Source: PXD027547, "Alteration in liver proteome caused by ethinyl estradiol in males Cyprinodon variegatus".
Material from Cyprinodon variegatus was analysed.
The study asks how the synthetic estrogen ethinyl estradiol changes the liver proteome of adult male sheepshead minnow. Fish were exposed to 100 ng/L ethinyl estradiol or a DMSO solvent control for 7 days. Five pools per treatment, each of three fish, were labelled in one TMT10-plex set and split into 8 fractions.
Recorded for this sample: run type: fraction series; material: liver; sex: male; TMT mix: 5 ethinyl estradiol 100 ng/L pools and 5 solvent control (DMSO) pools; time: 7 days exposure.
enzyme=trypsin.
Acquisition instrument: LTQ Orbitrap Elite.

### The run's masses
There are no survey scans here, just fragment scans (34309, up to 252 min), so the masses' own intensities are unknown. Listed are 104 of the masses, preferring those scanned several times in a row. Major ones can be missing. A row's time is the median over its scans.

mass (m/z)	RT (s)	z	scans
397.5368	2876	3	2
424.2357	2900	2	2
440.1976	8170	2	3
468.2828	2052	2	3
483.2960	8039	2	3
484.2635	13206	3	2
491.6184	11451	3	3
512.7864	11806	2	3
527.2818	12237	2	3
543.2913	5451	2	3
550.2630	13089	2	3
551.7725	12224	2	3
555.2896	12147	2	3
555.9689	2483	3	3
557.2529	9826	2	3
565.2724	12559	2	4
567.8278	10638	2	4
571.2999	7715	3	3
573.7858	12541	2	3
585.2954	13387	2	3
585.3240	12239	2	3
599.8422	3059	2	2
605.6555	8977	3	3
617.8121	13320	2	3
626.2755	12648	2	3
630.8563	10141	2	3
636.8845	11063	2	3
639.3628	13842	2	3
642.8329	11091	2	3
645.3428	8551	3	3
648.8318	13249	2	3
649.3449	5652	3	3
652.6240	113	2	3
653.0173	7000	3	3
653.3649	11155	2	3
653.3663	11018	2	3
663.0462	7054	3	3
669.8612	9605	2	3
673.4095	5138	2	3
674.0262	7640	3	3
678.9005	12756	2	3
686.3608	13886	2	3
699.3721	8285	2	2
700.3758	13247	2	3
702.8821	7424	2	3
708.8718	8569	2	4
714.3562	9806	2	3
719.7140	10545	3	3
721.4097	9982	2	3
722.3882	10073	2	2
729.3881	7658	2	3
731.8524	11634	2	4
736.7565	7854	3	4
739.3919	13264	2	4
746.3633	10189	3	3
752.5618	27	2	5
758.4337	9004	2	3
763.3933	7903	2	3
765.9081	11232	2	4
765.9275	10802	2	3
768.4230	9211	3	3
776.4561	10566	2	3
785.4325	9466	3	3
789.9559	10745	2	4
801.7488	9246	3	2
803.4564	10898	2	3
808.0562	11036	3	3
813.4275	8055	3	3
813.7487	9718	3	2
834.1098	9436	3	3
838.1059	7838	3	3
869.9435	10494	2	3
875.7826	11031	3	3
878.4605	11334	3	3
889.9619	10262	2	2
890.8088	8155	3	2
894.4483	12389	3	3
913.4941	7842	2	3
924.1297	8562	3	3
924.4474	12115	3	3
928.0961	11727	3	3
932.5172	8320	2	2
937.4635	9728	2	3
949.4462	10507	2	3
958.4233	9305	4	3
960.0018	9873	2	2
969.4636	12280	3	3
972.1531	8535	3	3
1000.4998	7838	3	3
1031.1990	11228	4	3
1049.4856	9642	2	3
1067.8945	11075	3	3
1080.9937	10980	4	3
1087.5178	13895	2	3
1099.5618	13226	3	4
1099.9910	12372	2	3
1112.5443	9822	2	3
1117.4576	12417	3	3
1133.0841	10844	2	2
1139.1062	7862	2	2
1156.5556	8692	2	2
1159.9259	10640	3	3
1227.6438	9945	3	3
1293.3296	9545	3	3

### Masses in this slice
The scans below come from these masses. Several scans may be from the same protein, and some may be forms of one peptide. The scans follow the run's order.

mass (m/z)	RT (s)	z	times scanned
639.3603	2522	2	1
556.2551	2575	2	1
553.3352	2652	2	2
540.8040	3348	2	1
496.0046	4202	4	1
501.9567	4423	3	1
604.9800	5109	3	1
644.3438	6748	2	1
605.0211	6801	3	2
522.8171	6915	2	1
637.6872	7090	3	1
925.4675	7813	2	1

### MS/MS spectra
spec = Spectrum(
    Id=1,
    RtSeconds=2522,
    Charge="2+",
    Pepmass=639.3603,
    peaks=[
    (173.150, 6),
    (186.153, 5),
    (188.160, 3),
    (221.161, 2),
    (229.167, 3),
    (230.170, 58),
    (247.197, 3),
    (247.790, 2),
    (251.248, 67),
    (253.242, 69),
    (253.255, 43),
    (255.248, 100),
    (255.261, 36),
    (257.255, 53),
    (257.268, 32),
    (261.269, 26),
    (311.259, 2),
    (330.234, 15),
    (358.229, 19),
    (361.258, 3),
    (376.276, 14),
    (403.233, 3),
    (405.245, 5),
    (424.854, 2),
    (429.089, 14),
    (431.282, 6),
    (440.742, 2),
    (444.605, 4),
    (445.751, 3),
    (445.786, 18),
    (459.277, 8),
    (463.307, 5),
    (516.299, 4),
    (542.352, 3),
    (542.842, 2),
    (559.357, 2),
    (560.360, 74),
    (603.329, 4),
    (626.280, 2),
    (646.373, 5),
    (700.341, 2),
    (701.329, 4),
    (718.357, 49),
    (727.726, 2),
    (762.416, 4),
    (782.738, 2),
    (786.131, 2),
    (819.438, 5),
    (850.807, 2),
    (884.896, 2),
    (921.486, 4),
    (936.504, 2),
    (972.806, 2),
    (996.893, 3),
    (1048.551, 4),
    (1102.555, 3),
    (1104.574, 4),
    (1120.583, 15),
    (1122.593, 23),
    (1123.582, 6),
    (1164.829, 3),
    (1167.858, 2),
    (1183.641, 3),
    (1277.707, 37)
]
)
Matched peaks:
- y1, 376.276
- y2, 463.307
- y3, 560.360
- y5, 762.416
- y6, 819.438
- b1, 358.229
- b2, 459.277
- b3, 516.299
- b4, 603.329
- b5, 718.357
- y3-H2O, 542.352
- b5-H2O, 700.341
- b5-NH3, 701.329
- a1, 330.234
- a2, 431.282
- prec, 1277.707
- whole tag, 230.170
Suggested sequence: [TMT6plex]-QTGSDPSK[TMT6plex] (confidence 0.99)

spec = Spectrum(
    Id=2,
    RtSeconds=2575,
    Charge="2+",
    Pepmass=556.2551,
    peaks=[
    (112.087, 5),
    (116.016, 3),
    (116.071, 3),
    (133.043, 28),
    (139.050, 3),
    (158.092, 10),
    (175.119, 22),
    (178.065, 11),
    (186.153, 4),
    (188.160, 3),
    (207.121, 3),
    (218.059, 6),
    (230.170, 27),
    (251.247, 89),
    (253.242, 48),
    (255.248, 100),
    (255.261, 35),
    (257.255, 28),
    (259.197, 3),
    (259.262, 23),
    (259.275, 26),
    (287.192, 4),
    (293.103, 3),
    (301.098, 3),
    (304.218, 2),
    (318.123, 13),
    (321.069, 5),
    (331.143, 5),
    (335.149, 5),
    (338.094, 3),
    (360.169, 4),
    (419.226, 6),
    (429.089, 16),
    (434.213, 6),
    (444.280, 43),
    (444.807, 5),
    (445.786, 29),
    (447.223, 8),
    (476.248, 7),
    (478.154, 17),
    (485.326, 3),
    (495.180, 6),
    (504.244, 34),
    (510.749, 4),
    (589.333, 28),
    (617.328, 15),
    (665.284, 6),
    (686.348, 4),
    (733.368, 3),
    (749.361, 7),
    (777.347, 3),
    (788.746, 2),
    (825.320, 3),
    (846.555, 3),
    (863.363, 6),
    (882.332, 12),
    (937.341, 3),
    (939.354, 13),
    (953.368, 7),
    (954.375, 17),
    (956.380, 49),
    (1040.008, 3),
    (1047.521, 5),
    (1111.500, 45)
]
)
Matched peaks:
- y1, 175.119
- y2, 335.149
- y3, 495.180
- y5, 665.284
- y6, 825.320
- b1, 287.192
- b2, 447.223
- b3, 504.244
- b4, 617.328
- y1-NH3, 158.092
- y2-NH3, 318.123
- y3-NH3, 478.154
- a1, 259.197
- a2, 419.226
- a3, 476.248
- a4, 589.333
- prec, 1111.500
- Imm-R-NH3, 112.087
- Imm-C(cam), 133.043
- whole tag, 230.170
Suggested sequence: [TMT6plex]-GC[Carbamidomethyl]GIC[Carbamidomethyl]C[Carbamidomethyl]R (confidence 0.99)

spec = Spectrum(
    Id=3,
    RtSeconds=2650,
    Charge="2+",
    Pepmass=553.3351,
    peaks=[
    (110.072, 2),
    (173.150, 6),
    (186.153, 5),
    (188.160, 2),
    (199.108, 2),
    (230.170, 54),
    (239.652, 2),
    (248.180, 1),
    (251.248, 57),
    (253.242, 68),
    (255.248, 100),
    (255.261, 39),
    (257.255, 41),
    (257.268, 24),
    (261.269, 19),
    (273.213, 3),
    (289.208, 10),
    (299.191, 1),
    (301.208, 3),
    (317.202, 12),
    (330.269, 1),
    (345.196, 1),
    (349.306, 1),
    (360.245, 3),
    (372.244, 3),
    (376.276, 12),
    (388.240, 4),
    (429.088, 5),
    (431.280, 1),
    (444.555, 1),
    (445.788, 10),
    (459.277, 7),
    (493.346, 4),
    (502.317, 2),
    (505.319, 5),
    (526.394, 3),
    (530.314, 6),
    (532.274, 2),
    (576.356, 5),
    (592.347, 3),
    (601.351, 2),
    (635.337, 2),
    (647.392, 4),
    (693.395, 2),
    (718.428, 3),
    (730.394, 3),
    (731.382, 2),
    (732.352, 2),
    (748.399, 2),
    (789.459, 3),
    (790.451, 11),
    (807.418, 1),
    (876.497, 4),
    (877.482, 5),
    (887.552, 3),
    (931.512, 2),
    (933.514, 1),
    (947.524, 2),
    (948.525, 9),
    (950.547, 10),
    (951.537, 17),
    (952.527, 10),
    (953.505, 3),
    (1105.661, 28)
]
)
Matched peaks:
- y1, 376.276
- y2, 505.319
- y3, 576.356
- y4, 647.392
- y5, 718.428
- b1, 317.202
- b2, 388.240
- b3, 459.277
- b4, 530.314
- b5, 601.351
- b6, 730.394
- a1, 289.208
- a2, 360.245
- a3, 431.280
- a4, 502.317
- prec, 1105.661
- whole tag, 230.170
Suggested sequence: [TMT6plex]-SAAAAEK[TMT6plex] (confidence 0.90)

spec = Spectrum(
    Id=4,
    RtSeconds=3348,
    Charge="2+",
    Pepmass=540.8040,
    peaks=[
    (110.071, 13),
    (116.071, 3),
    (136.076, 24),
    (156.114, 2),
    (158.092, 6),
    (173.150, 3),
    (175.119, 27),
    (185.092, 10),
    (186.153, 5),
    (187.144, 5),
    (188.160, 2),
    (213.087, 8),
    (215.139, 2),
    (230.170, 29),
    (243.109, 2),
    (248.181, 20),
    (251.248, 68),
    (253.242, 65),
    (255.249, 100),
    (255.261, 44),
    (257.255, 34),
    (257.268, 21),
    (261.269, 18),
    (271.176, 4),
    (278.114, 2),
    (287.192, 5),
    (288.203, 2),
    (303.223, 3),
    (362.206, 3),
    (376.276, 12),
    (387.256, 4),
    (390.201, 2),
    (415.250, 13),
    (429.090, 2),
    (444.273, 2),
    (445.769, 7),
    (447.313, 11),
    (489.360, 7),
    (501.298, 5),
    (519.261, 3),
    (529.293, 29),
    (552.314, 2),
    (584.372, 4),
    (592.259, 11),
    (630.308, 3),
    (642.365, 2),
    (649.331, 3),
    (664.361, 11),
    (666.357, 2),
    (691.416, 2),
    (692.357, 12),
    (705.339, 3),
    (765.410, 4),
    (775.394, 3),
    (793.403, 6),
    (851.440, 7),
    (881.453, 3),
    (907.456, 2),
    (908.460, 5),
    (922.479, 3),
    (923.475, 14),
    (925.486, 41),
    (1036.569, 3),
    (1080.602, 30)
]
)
Matched peaks:
- y1, 175.119
- y2, 288.203
- y4, 552.314
- y5, 666.357
- b1, 287.192
- b2, 415.250
- b3, 529.293
- b4, 692.357
- b5, 793.403
- y1-NH3, 158.092
- y2-NH3, 271.176
- y5-NH3, 649.331
- b5-H2O, 775.394
- a2, 387.256
- a3, 501.298
- a4, 664.361
- a5, 765.410
- prec, 1080.602
- Imm-Y, 136.076
- whole tag, 230.170
Suggested sequence: [TMT6plex]-GQNYTLR (confidence 0.99)

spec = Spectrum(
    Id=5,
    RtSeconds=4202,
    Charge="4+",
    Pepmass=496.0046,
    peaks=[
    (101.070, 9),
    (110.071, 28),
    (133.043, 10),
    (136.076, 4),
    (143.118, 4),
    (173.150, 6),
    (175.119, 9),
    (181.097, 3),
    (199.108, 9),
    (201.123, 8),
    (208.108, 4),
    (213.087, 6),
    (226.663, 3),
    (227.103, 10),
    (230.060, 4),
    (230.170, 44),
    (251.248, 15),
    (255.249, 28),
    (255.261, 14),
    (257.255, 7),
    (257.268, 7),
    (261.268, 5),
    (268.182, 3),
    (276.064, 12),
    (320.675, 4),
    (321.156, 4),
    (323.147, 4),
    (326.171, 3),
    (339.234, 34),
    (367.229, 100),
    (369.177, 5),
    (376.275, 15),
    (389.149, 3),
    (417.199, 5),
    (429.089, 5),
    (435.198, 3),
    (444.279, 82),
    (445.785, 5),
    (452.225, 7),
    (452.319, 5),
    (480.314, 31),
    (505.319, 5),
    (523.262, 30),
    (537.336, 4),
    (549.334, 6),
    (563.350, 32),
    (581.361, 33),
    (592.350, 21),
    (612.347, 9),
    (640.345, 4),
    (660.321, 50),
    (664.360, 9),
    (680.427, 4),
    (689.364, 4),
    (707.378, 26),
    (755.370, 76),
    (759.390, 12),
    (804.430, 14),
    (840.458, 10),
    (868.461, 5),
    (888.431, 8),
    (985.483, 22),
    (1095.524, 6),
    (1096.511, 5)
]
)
Matched peaks:
- y1, 175.119
- y3, 452.225
- y4, 523.262
- y5, 660.321
- y6, 759.390
- y7, 888.431
- y8, 985.483
- b1, 367.229
- b2, 480.314
- b3, 640.345
- b3 2+, 320.675
- b4, 755.370
- b5, 868.461
- y2-NH3, 321.156
- y3-NH3, 435.198
- y9-H2O, 1095.524
- y9-NH3, 1096.511
- a1, 339.234
- a2, 452.319
- a3, 612.347
- a5, 840.458
- internal-PE-CO, 199.108
- internal-PE, 227.103
- internal-C[Carbamidomethyl]D, 276.064
- internal-HAN, 323.147
- internal-PEV, 326.171
- internal-IC[Carbamidomethyl]D, 389.149
- Imm-Q, 101.070
- Imm-H, 110.071
- Imm-C(cam), 133.043
- Imm-Y, 136.076
- whole tag, 230.170
Suggested sequence: [TMT6plex]-HIC[Carbamidomethyl]DIQPEVHANYR (confidence 0.99)
Likely co-fragmented peptide: [TMT6plex]-HLTVPDSEK[TMT6plex], charge 3, m/z 495.29; its peaks: y1 376.275, y2 505.319, b3 581.361, y3 592.350, b4 680.427, y4 707.378, y5 804.430

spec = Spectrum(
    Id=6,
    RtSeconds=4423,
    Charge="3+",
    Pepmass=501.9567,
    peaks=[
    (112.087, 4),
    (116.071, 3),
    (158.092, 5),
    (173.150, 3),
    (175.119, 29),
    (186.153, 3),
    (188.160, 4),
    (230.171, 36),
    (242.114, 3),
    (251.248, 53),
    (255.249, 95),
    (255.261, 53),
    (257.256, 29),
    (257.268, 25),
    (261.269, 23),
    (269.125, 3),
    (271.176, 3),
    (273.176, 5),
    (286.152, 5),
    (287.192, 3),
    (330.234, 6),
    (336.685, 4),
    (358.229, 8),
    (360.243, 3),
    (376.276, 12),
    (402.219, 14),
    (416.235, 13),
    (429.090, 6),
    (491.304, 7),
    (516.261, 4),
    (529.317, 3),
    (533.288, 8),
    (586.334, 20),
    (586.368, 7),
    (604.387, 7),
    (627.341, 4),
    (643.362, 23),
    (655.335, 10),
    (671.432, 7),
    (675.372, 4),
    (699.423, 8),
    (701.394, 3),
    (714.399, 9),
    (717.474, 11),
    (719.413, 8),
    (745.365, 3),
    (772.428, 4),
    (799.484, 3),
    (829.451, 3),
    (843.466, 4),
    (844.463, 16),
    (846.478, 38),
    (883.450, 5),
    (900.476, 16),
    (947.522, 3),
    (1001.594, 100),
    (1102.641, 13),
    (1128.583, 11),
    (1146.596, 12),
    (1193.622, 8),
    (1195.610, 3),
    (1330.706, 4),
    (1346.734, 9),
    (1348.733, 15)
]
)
Matched peaks:
- y1, 376.276
- y2, 491.304
- y3, 604.387
- y4, 719.413
- y7, 1102.641
- b1, 287.192
- b2, 402.219
- b3, 516.261
- b4 2+, 336.685
- b6, 900.476
- b8, 1128.583
- b4-NH3, 655.335
- b6-NH3, 883.450
- Imm-R-NH3, 112.087
- whole tag, 230.171
Suggested sequence: [TMT6plex]-GDNRLDLDK[TMT6plex] (confidence 0.90)

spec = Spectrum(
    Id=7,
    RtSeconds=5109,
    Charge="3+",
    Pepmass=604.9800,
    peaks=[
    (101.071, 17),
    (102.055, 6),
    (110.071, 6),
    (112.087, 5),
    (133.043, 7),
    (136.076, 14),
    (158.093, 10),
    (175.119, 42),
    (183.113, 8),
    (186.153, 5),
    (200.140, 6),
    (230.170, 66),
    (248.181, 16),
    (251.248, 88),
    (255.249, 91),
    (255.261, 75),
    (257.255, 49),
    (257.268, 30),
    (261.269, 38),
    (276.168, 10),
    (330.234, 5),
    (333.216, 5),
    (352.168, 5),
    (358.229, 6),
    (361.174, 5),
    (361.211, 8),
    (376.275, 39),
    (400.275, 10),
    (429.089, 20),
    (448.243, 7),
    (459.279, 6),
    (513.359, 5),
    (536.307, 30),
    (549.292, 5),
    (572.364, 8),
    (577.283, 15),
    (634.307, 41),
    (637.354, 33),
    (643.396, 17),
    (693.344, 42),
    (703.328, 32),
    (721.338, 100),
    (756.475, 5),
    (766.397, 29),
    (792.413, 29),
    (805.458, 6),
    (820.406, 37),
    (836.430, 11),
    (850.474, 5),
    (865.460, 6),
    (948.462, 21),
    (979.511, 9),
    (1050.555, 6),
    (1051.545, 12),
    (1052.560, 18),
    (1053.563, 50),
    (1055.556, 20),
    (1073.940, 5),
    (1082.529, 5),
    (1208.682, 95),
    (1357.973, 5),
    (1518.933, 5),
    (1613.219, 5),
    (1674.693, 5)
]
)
Matched peaks:
- y1, 376.275
- y2, 536.307
- y3, 637.354
- y4, 766.397
- y5, 865.460
- b1, 361.211
- b2, 448.243
- b3, 577.283
- b4, 634.307
- b5, 721.338
- b6, 820.406
- b7, 948.462
- b5-H2O, 703.328
- a1, 333.216
- a3, 549.292
- a5, 693.344
- a6, 792.413
- Imm-Q, 101.071
- Imm-E, 102.055
- Imm-C(cam), 133.043
- whole tag, 230.170
Suggested sequence: [TMT6plex]-MSEGSVQVETC[Carbamidomethyl]K[TMT6plex] (confidence 0.99)

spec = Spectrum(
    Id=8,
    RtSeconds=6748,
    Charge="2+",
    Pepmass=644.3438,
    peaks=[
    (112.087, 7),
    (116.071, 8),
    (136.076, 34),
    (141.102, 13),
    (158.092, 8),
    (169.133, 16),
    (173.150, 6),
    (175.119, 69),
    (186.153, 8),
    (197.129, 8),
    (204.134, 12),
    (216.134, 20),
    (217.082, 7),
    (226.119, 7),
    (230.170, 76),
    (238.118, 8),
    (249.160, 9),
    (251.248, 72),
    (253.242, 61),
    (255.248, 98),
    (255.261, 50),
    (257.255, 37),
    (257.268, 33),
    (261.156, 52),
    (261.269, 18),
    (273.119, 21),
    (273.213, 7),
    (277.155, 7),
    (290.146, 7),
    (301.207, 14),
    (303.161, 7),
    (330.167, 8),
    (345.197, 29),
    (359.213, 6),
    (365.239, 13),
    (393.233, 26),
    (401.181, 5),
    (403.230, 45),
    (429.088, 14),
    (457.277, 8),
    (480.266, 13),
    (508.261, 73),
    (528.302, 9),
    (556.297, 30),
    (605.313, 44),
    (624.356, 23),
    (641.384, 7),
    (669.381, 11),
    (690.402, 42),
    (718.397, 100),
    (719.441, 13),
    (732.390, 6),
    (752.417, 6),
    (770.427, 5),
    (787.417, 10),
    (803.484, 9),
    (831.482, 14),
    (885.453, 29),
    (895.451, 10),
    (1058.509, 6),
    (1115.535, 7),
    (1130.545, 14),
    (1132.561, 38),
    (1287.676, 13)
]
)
Matched peaks:
- y1, 175.119
- y2, 290.146
- y3, 403.230
- y6, 732.390
- y7, 895.451
- b1, 393.233
- b2, 556.297
- b3, 669.381
- b4, 770.427
- b5, 885.453
- y1-NH3, 158.092
- y2-NH3, 273.119
- b4-H2O, 752.417
- a1, 365.239
- a2, 528.302
- a3, 641.384
- prec, 1287.676
- internal-LTD, 330.167
- Imm-R-NH3, 112.087
- Imm-Y, 136.076
- whole tag, 230.170
Suggested sequence: [TMT6plex]-YYLTDLDR (confidence 0.99)

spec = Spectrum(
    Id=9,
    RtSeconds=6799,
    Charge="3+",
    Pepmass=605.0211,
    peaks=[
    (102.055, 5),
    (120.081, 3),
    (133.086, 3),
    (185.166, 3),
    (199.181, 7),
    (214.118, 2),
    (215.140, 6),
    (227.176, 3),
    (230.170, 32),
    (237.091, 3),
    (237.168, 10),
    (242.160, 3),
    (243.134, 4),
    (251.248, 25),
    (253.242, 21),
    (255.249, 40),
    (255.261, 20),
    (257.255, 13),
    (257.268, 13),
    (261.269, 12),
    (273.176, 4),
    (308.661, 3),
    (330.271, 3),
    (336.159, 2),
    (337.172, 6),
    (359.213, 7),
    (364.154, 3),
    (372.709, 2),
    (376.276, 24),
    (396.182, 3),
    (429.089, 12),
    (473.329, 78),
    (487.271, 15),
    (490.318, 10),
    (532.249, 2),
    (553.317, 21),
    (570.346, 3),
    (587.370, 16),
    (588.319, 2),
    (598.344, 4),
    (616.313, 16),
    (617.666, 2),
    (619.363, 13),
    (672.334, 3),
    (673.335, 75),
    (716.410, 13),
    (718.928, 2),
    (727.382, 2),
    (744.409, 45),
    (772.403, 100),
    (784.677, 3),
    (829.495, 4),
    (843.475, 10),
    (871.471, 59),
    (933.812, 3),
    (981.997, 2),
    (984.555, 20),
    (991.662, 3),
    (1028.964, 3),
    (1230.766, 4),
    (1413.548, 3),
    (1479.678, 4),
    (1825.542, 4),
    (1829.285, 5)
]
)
Matched peaks:
- y1, 376.276
- y2, 473.329
- y2 2+, 237.168
- y3, 587.370
- y4, 716.410
- y5, 829.495
- b1, 359.213
- b2, 487.271
- b3, 616.313
- b4, 673.335
- b5, 772.403
- b6, 871.471
- b7, 984.555
- y3-NH3, 570.346
- a3, 588.319
- a5, 744.409
- a6, 843.475
- internal-LL-CO, 199.181
- internal-LE-CO, 215.140
- internal-LL, 227.176
- internal-LE, 243.134
- Imm-E, 102.055
- whole tag, 230.170
Suggested sequence: [TMT6plex]-EQEGVVLLENPK[TMT6plex] (confidence 0.99)

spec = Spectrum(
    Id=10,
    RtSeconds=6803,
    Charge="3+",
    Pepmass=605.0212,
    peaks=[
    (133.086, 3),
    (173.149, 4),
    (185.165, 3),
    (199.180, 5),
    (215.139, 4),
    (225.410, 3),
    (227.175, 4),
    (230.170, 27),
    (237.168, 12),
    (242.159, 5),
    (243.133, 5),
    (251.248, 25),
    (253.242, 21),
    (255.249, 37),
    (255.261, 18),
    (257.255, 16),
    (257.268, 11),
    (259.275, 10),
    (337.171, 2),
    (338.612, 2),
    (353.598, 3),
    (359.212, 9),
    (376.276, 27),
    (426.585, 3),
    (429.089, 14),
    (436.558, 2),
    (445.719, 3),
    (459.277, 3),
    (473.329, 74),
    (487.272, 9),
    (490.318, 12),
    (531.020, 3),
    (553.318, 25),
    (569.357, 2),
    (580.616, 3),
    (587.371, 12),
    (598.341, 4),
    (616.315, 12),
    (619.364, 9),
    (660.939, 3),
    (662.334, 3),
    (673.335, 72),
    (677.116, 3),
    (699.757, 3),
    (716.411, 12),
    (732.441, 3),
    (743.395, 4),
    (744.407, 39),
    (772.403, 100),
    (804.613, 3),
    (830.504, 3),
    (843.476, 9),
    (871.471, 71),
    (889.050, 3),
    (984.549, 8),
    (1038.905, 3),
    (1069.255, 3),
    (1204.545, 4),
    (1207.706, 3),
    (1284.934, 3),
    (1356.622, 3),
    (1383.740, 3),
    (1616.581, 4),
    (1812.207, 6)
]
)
Same precursor as scan 9 and at about the same time. Shared peaks include that scan's b5, b6, b7, y1, y2, y2 2+, y3 and y4.
Matched peaks:
- y1, 376.276
- y2, 473.329
- y2 2+, 237.168
- y3, 587.371
- y4, 716.411
- b1, 359.212
- b2, 487.272
- b3, 616.315
- b4, 673.335
- b5, 772.403
- b6, 871.471
- b7, 984.549
- y3-H2O, 569.357
- a2, 459.277
- a5, 744.407
- a6, 843.476
- internal-LL-CO, 199.180
- internal-LE-CO, 215.139
- internal-LL, 227.175
- internal-LE, 243.133
- whole tag, 230.170
Suggested sequence: [TMT6plex]-EQEGVVLLENPK[TMT6plex] (confidence 0.99)

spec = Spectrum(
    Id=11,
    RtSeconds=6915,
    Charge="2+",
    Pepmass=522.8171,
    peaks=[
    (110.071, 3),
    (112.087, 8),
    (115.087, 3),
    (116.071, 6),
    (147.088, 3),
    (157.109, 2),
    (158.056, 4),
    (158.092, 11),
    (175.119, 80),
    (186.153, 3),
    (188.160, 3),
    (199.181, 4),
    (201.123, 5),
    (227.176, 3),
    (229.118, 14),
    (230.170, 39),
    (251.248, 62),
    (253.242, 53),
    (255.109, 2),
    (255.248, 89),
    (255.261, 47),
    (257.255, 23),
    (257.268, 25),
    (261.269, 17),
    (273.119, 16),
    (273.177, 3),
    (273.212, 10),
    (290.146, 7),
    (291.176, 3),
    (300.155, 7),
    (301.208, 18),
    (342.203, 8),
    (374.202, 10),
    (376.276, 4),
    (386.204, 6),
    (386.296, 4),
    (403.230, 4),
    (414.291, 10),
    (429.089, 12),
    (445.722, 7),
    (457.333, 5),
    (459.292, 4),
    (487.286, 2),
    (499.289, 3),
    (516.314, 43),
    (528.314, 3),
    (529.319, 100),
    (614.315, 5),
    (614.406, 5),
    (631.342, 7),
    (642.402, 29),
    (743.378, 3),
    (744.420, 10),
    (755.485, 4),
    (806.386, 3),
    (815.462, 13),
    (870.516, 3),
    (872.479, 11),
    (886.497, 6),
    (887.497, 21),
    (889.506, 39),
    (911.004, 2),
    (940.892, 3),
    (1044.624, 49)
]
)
Matched peaks:
- y1, 175.119
- y2, 290.146
- y3, 403.230
- y4, 516.314
- y5, 631.342
- y6, 744.420
- b1, 301.208
- b2, 414.291
- b3, 529.319
- b4, 642.402
- b5, 755.485
- b6, 870.516
- y1-H2O, 157.109
- y1-NH3, 158.092
- y2-NH3, 273.119
- y3-NH3, 386.204
- y4-NH3, 499.289
- y5-NH3, 614.315
- a1, 273.212
- a2, 386.296
- a4, 614.406
- prec, 1044.624
- internal-LDL, 342.203
- Imm-R-NH3, 112.087
- whole tag, 230.170
Suggested sequence: [TMT6plex]-ALDLLDR (confidence 0.99)

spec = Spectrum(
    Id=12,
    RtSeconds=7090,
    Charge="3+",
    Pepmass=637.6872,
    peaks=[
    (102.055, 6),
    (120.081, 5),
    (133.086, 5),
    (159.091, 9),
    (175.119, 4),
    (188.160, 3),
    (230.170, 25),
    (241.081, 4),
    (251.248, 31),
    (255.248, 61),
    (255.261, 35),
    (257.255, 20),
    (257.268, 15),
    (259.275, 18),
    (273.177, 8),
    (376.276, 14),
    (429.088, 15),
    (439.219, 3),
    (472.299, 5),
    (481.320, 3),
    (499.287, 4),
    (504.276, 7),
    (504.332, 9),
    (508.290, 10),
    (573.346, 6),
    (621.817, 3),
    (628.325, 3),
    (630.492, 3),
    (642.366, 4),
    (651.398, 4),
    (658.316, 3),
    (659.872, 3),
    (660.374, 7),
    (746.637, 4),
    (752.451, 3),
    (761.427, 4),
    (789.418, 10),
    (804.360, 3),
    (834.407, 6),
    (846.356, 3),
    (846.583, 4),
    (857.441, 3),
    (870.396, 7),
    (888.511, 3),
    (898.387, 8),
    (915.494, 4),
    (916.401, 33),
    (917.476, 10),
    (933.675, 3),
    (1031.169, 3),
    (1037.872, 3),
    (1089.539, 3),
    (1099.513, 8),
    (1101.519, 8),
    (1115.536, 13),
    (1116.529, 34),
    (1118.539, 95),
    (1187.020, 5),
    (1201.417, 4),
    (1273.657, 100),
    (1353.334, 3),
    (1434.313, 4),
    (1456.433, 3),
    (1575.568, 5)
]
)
Matched peaks:
- y1, 376.276
- y2, 504.332
- y3, 651.398
- y4, 752.451
- b2, 472.299
- b3, 573.346
- b4, 660.374
- b5, 789.418
- b6, 917.476
- b4-H2O, 642.366
- a5, 761.427
- Imm-E, 102.055
- Imm-F, 120.081
- whole tag, 230.170
Suggested sequence: [TMT6plex]-ELTSEQLETFQK[TMT6plex] (confidence 0.90)

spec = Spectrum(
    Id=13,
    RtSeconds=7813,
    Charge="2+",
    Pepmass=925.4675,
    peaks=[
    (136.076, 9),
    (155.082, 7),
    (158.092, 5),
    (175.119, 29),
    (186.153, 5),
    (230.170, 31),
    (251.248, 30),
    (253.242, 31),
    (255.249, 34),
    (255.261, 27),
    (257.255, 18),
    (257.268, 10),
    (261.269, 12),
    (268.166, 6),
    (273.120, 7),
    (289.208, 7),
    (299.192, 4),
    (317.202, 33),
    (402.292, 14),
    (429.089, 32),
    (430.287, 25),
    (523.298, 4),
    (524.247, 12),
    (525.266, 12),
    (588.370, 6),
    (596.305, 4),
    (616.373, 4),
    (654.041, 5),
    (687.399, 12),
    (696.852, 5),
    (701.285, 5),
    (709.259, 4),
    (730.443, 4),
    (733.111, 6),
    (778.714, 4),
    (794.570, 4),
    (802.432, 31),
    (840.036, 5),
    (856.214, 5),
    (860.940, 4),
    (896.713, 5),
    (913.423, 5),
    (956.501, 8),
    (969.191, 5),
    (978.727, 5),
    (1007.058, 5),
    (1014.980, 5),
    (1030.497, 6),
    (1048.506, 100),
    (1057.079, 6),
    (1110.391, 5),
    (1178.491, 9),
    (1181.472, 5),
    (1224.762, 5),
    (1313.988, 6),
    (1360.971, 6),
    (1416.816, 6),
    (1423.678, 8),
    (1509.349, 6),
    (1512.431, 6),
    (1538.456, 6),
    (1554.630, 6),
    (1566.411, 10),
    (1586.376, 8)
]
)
Matched peaks:
- y1, 175.119
- y4, 524.247
- y9, 1048.506
- b1, 317.202
- b2, 430.287
- b3, 616.373
- b4, 687.399
- b5, 802.432
- b7, 956.501
- y1-NH3, 158.092
- y2-NH3, 273.120
- y9-H2O, 1030.497
- a1, 289.208
- a2, 402.292
- a3, 588.370
- internal-PG, 155.082
- internal-PGI, 268.166
- internal-PGIQE, 525.266
- internal-PGIQEA, 596.305
- Imm-Y, 136.076
- whole tag, 230.170
Suggested sequence: [TMT6plex]-SLWADPGIQEAYDR (confidence 0.99)

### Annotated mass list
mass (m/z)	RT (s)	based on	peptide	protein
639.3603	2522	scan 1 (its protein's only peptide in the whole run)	[TMT6plex]-QTGSDPSK[TMT6plex]	ASPSCR1 tether for SLC2A4, UBX domain containing (A0A3Q2DCU2) (rests on one peptide)
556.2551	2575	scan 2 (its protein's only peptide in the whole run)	[TMT6plex]-GC[Carbamidomethyl]GIC[Carbamidomethyl]C[Carbamidomethyl]R	Hepcidin-like (A0A3Q2C927) (rests on one peptide)
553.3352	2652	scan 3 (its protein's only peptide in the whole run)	[TMT6plex]-SAAAAEK[TMT6plex]	Golgi phosphoprotein 3b (A0A3Q2G7Y7) (rests on one peptide)
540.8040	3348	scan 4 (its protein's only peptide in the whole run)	[TMT6plex]-GQNYTLR	Protein phosphatase 1 regulatory subunit 3G (A0A3Q2CMW1) (rests on one peptide)
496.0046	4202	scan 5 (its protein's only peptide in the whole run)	[TMT6plex]-HIC[Carbamidomethyl]DIQPEVHANYR	V-type proton ATPase subunit G (A0A3Q2DL36) (rests on one peptide)
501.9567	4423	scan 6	[TMT6plex]-GDNRLDLDK[TMT6plex]	Isoleucine--tRNA ligase cytoplasmic ubiquitin-like domain-containing protein (A0A3Q2DHZ2)
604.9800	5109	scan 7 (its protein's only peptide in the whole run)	[TMT6plex]-MSEGSVQVETC[Carbamidomethyl]K[TMT6plex]	Putative protein-lysine deacylase ABHD14B (A0A3Q2FK39) (rests on one peptide)
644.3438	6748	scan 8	[TMT6plex]-YYLTDLDR	Guanine nucleotide-binding protein subunit alpha (A0A3Q2FLM9)
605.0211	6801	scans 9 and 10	[TMT6plex]-EQEGVVLLENPK[TMT6plex]	Isoleucine--tRNA ligase cytoplasmic ubiquitin-like domain-containing protein (A0A3Q2DHZ2)
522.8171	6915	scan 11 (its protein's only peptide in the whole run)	[TMT6plex]-ALDLLDR	mitogen-activated protein kinase (A0A3Q2D9I5) (rests on one peptide)
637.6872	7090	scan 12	[TMT6plex]-ELTSEQLETFQK[TMT6plex]	Isoleucine--tRNA ligase cytoplasmic ubiquitin-like domain-containing protein (A0A3Q2DHZ2)
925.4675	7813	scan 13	[TMT6plex]-SLWADPGIQEAYDR	Guanine nucleotide-binding protein subunit alpha (A0A3Q2FLM9)

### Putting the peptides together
- Scans 6, 9, 10 and 12: 3 peptides of Isoleucine--tRNA ligase cytoplasmic ubiquitin-like domain-containing protein (A0A3Q2DHZ2). These scans cover residues 20-31 and 200-220 of its 370 residues.
- Scans 8 and 13: 2 peptides of Guanine nucleotide-binding protein subunit alpha (A0A3Q2FLM9). These scans cover residues 134-147 and 159-166 of its 359 residues.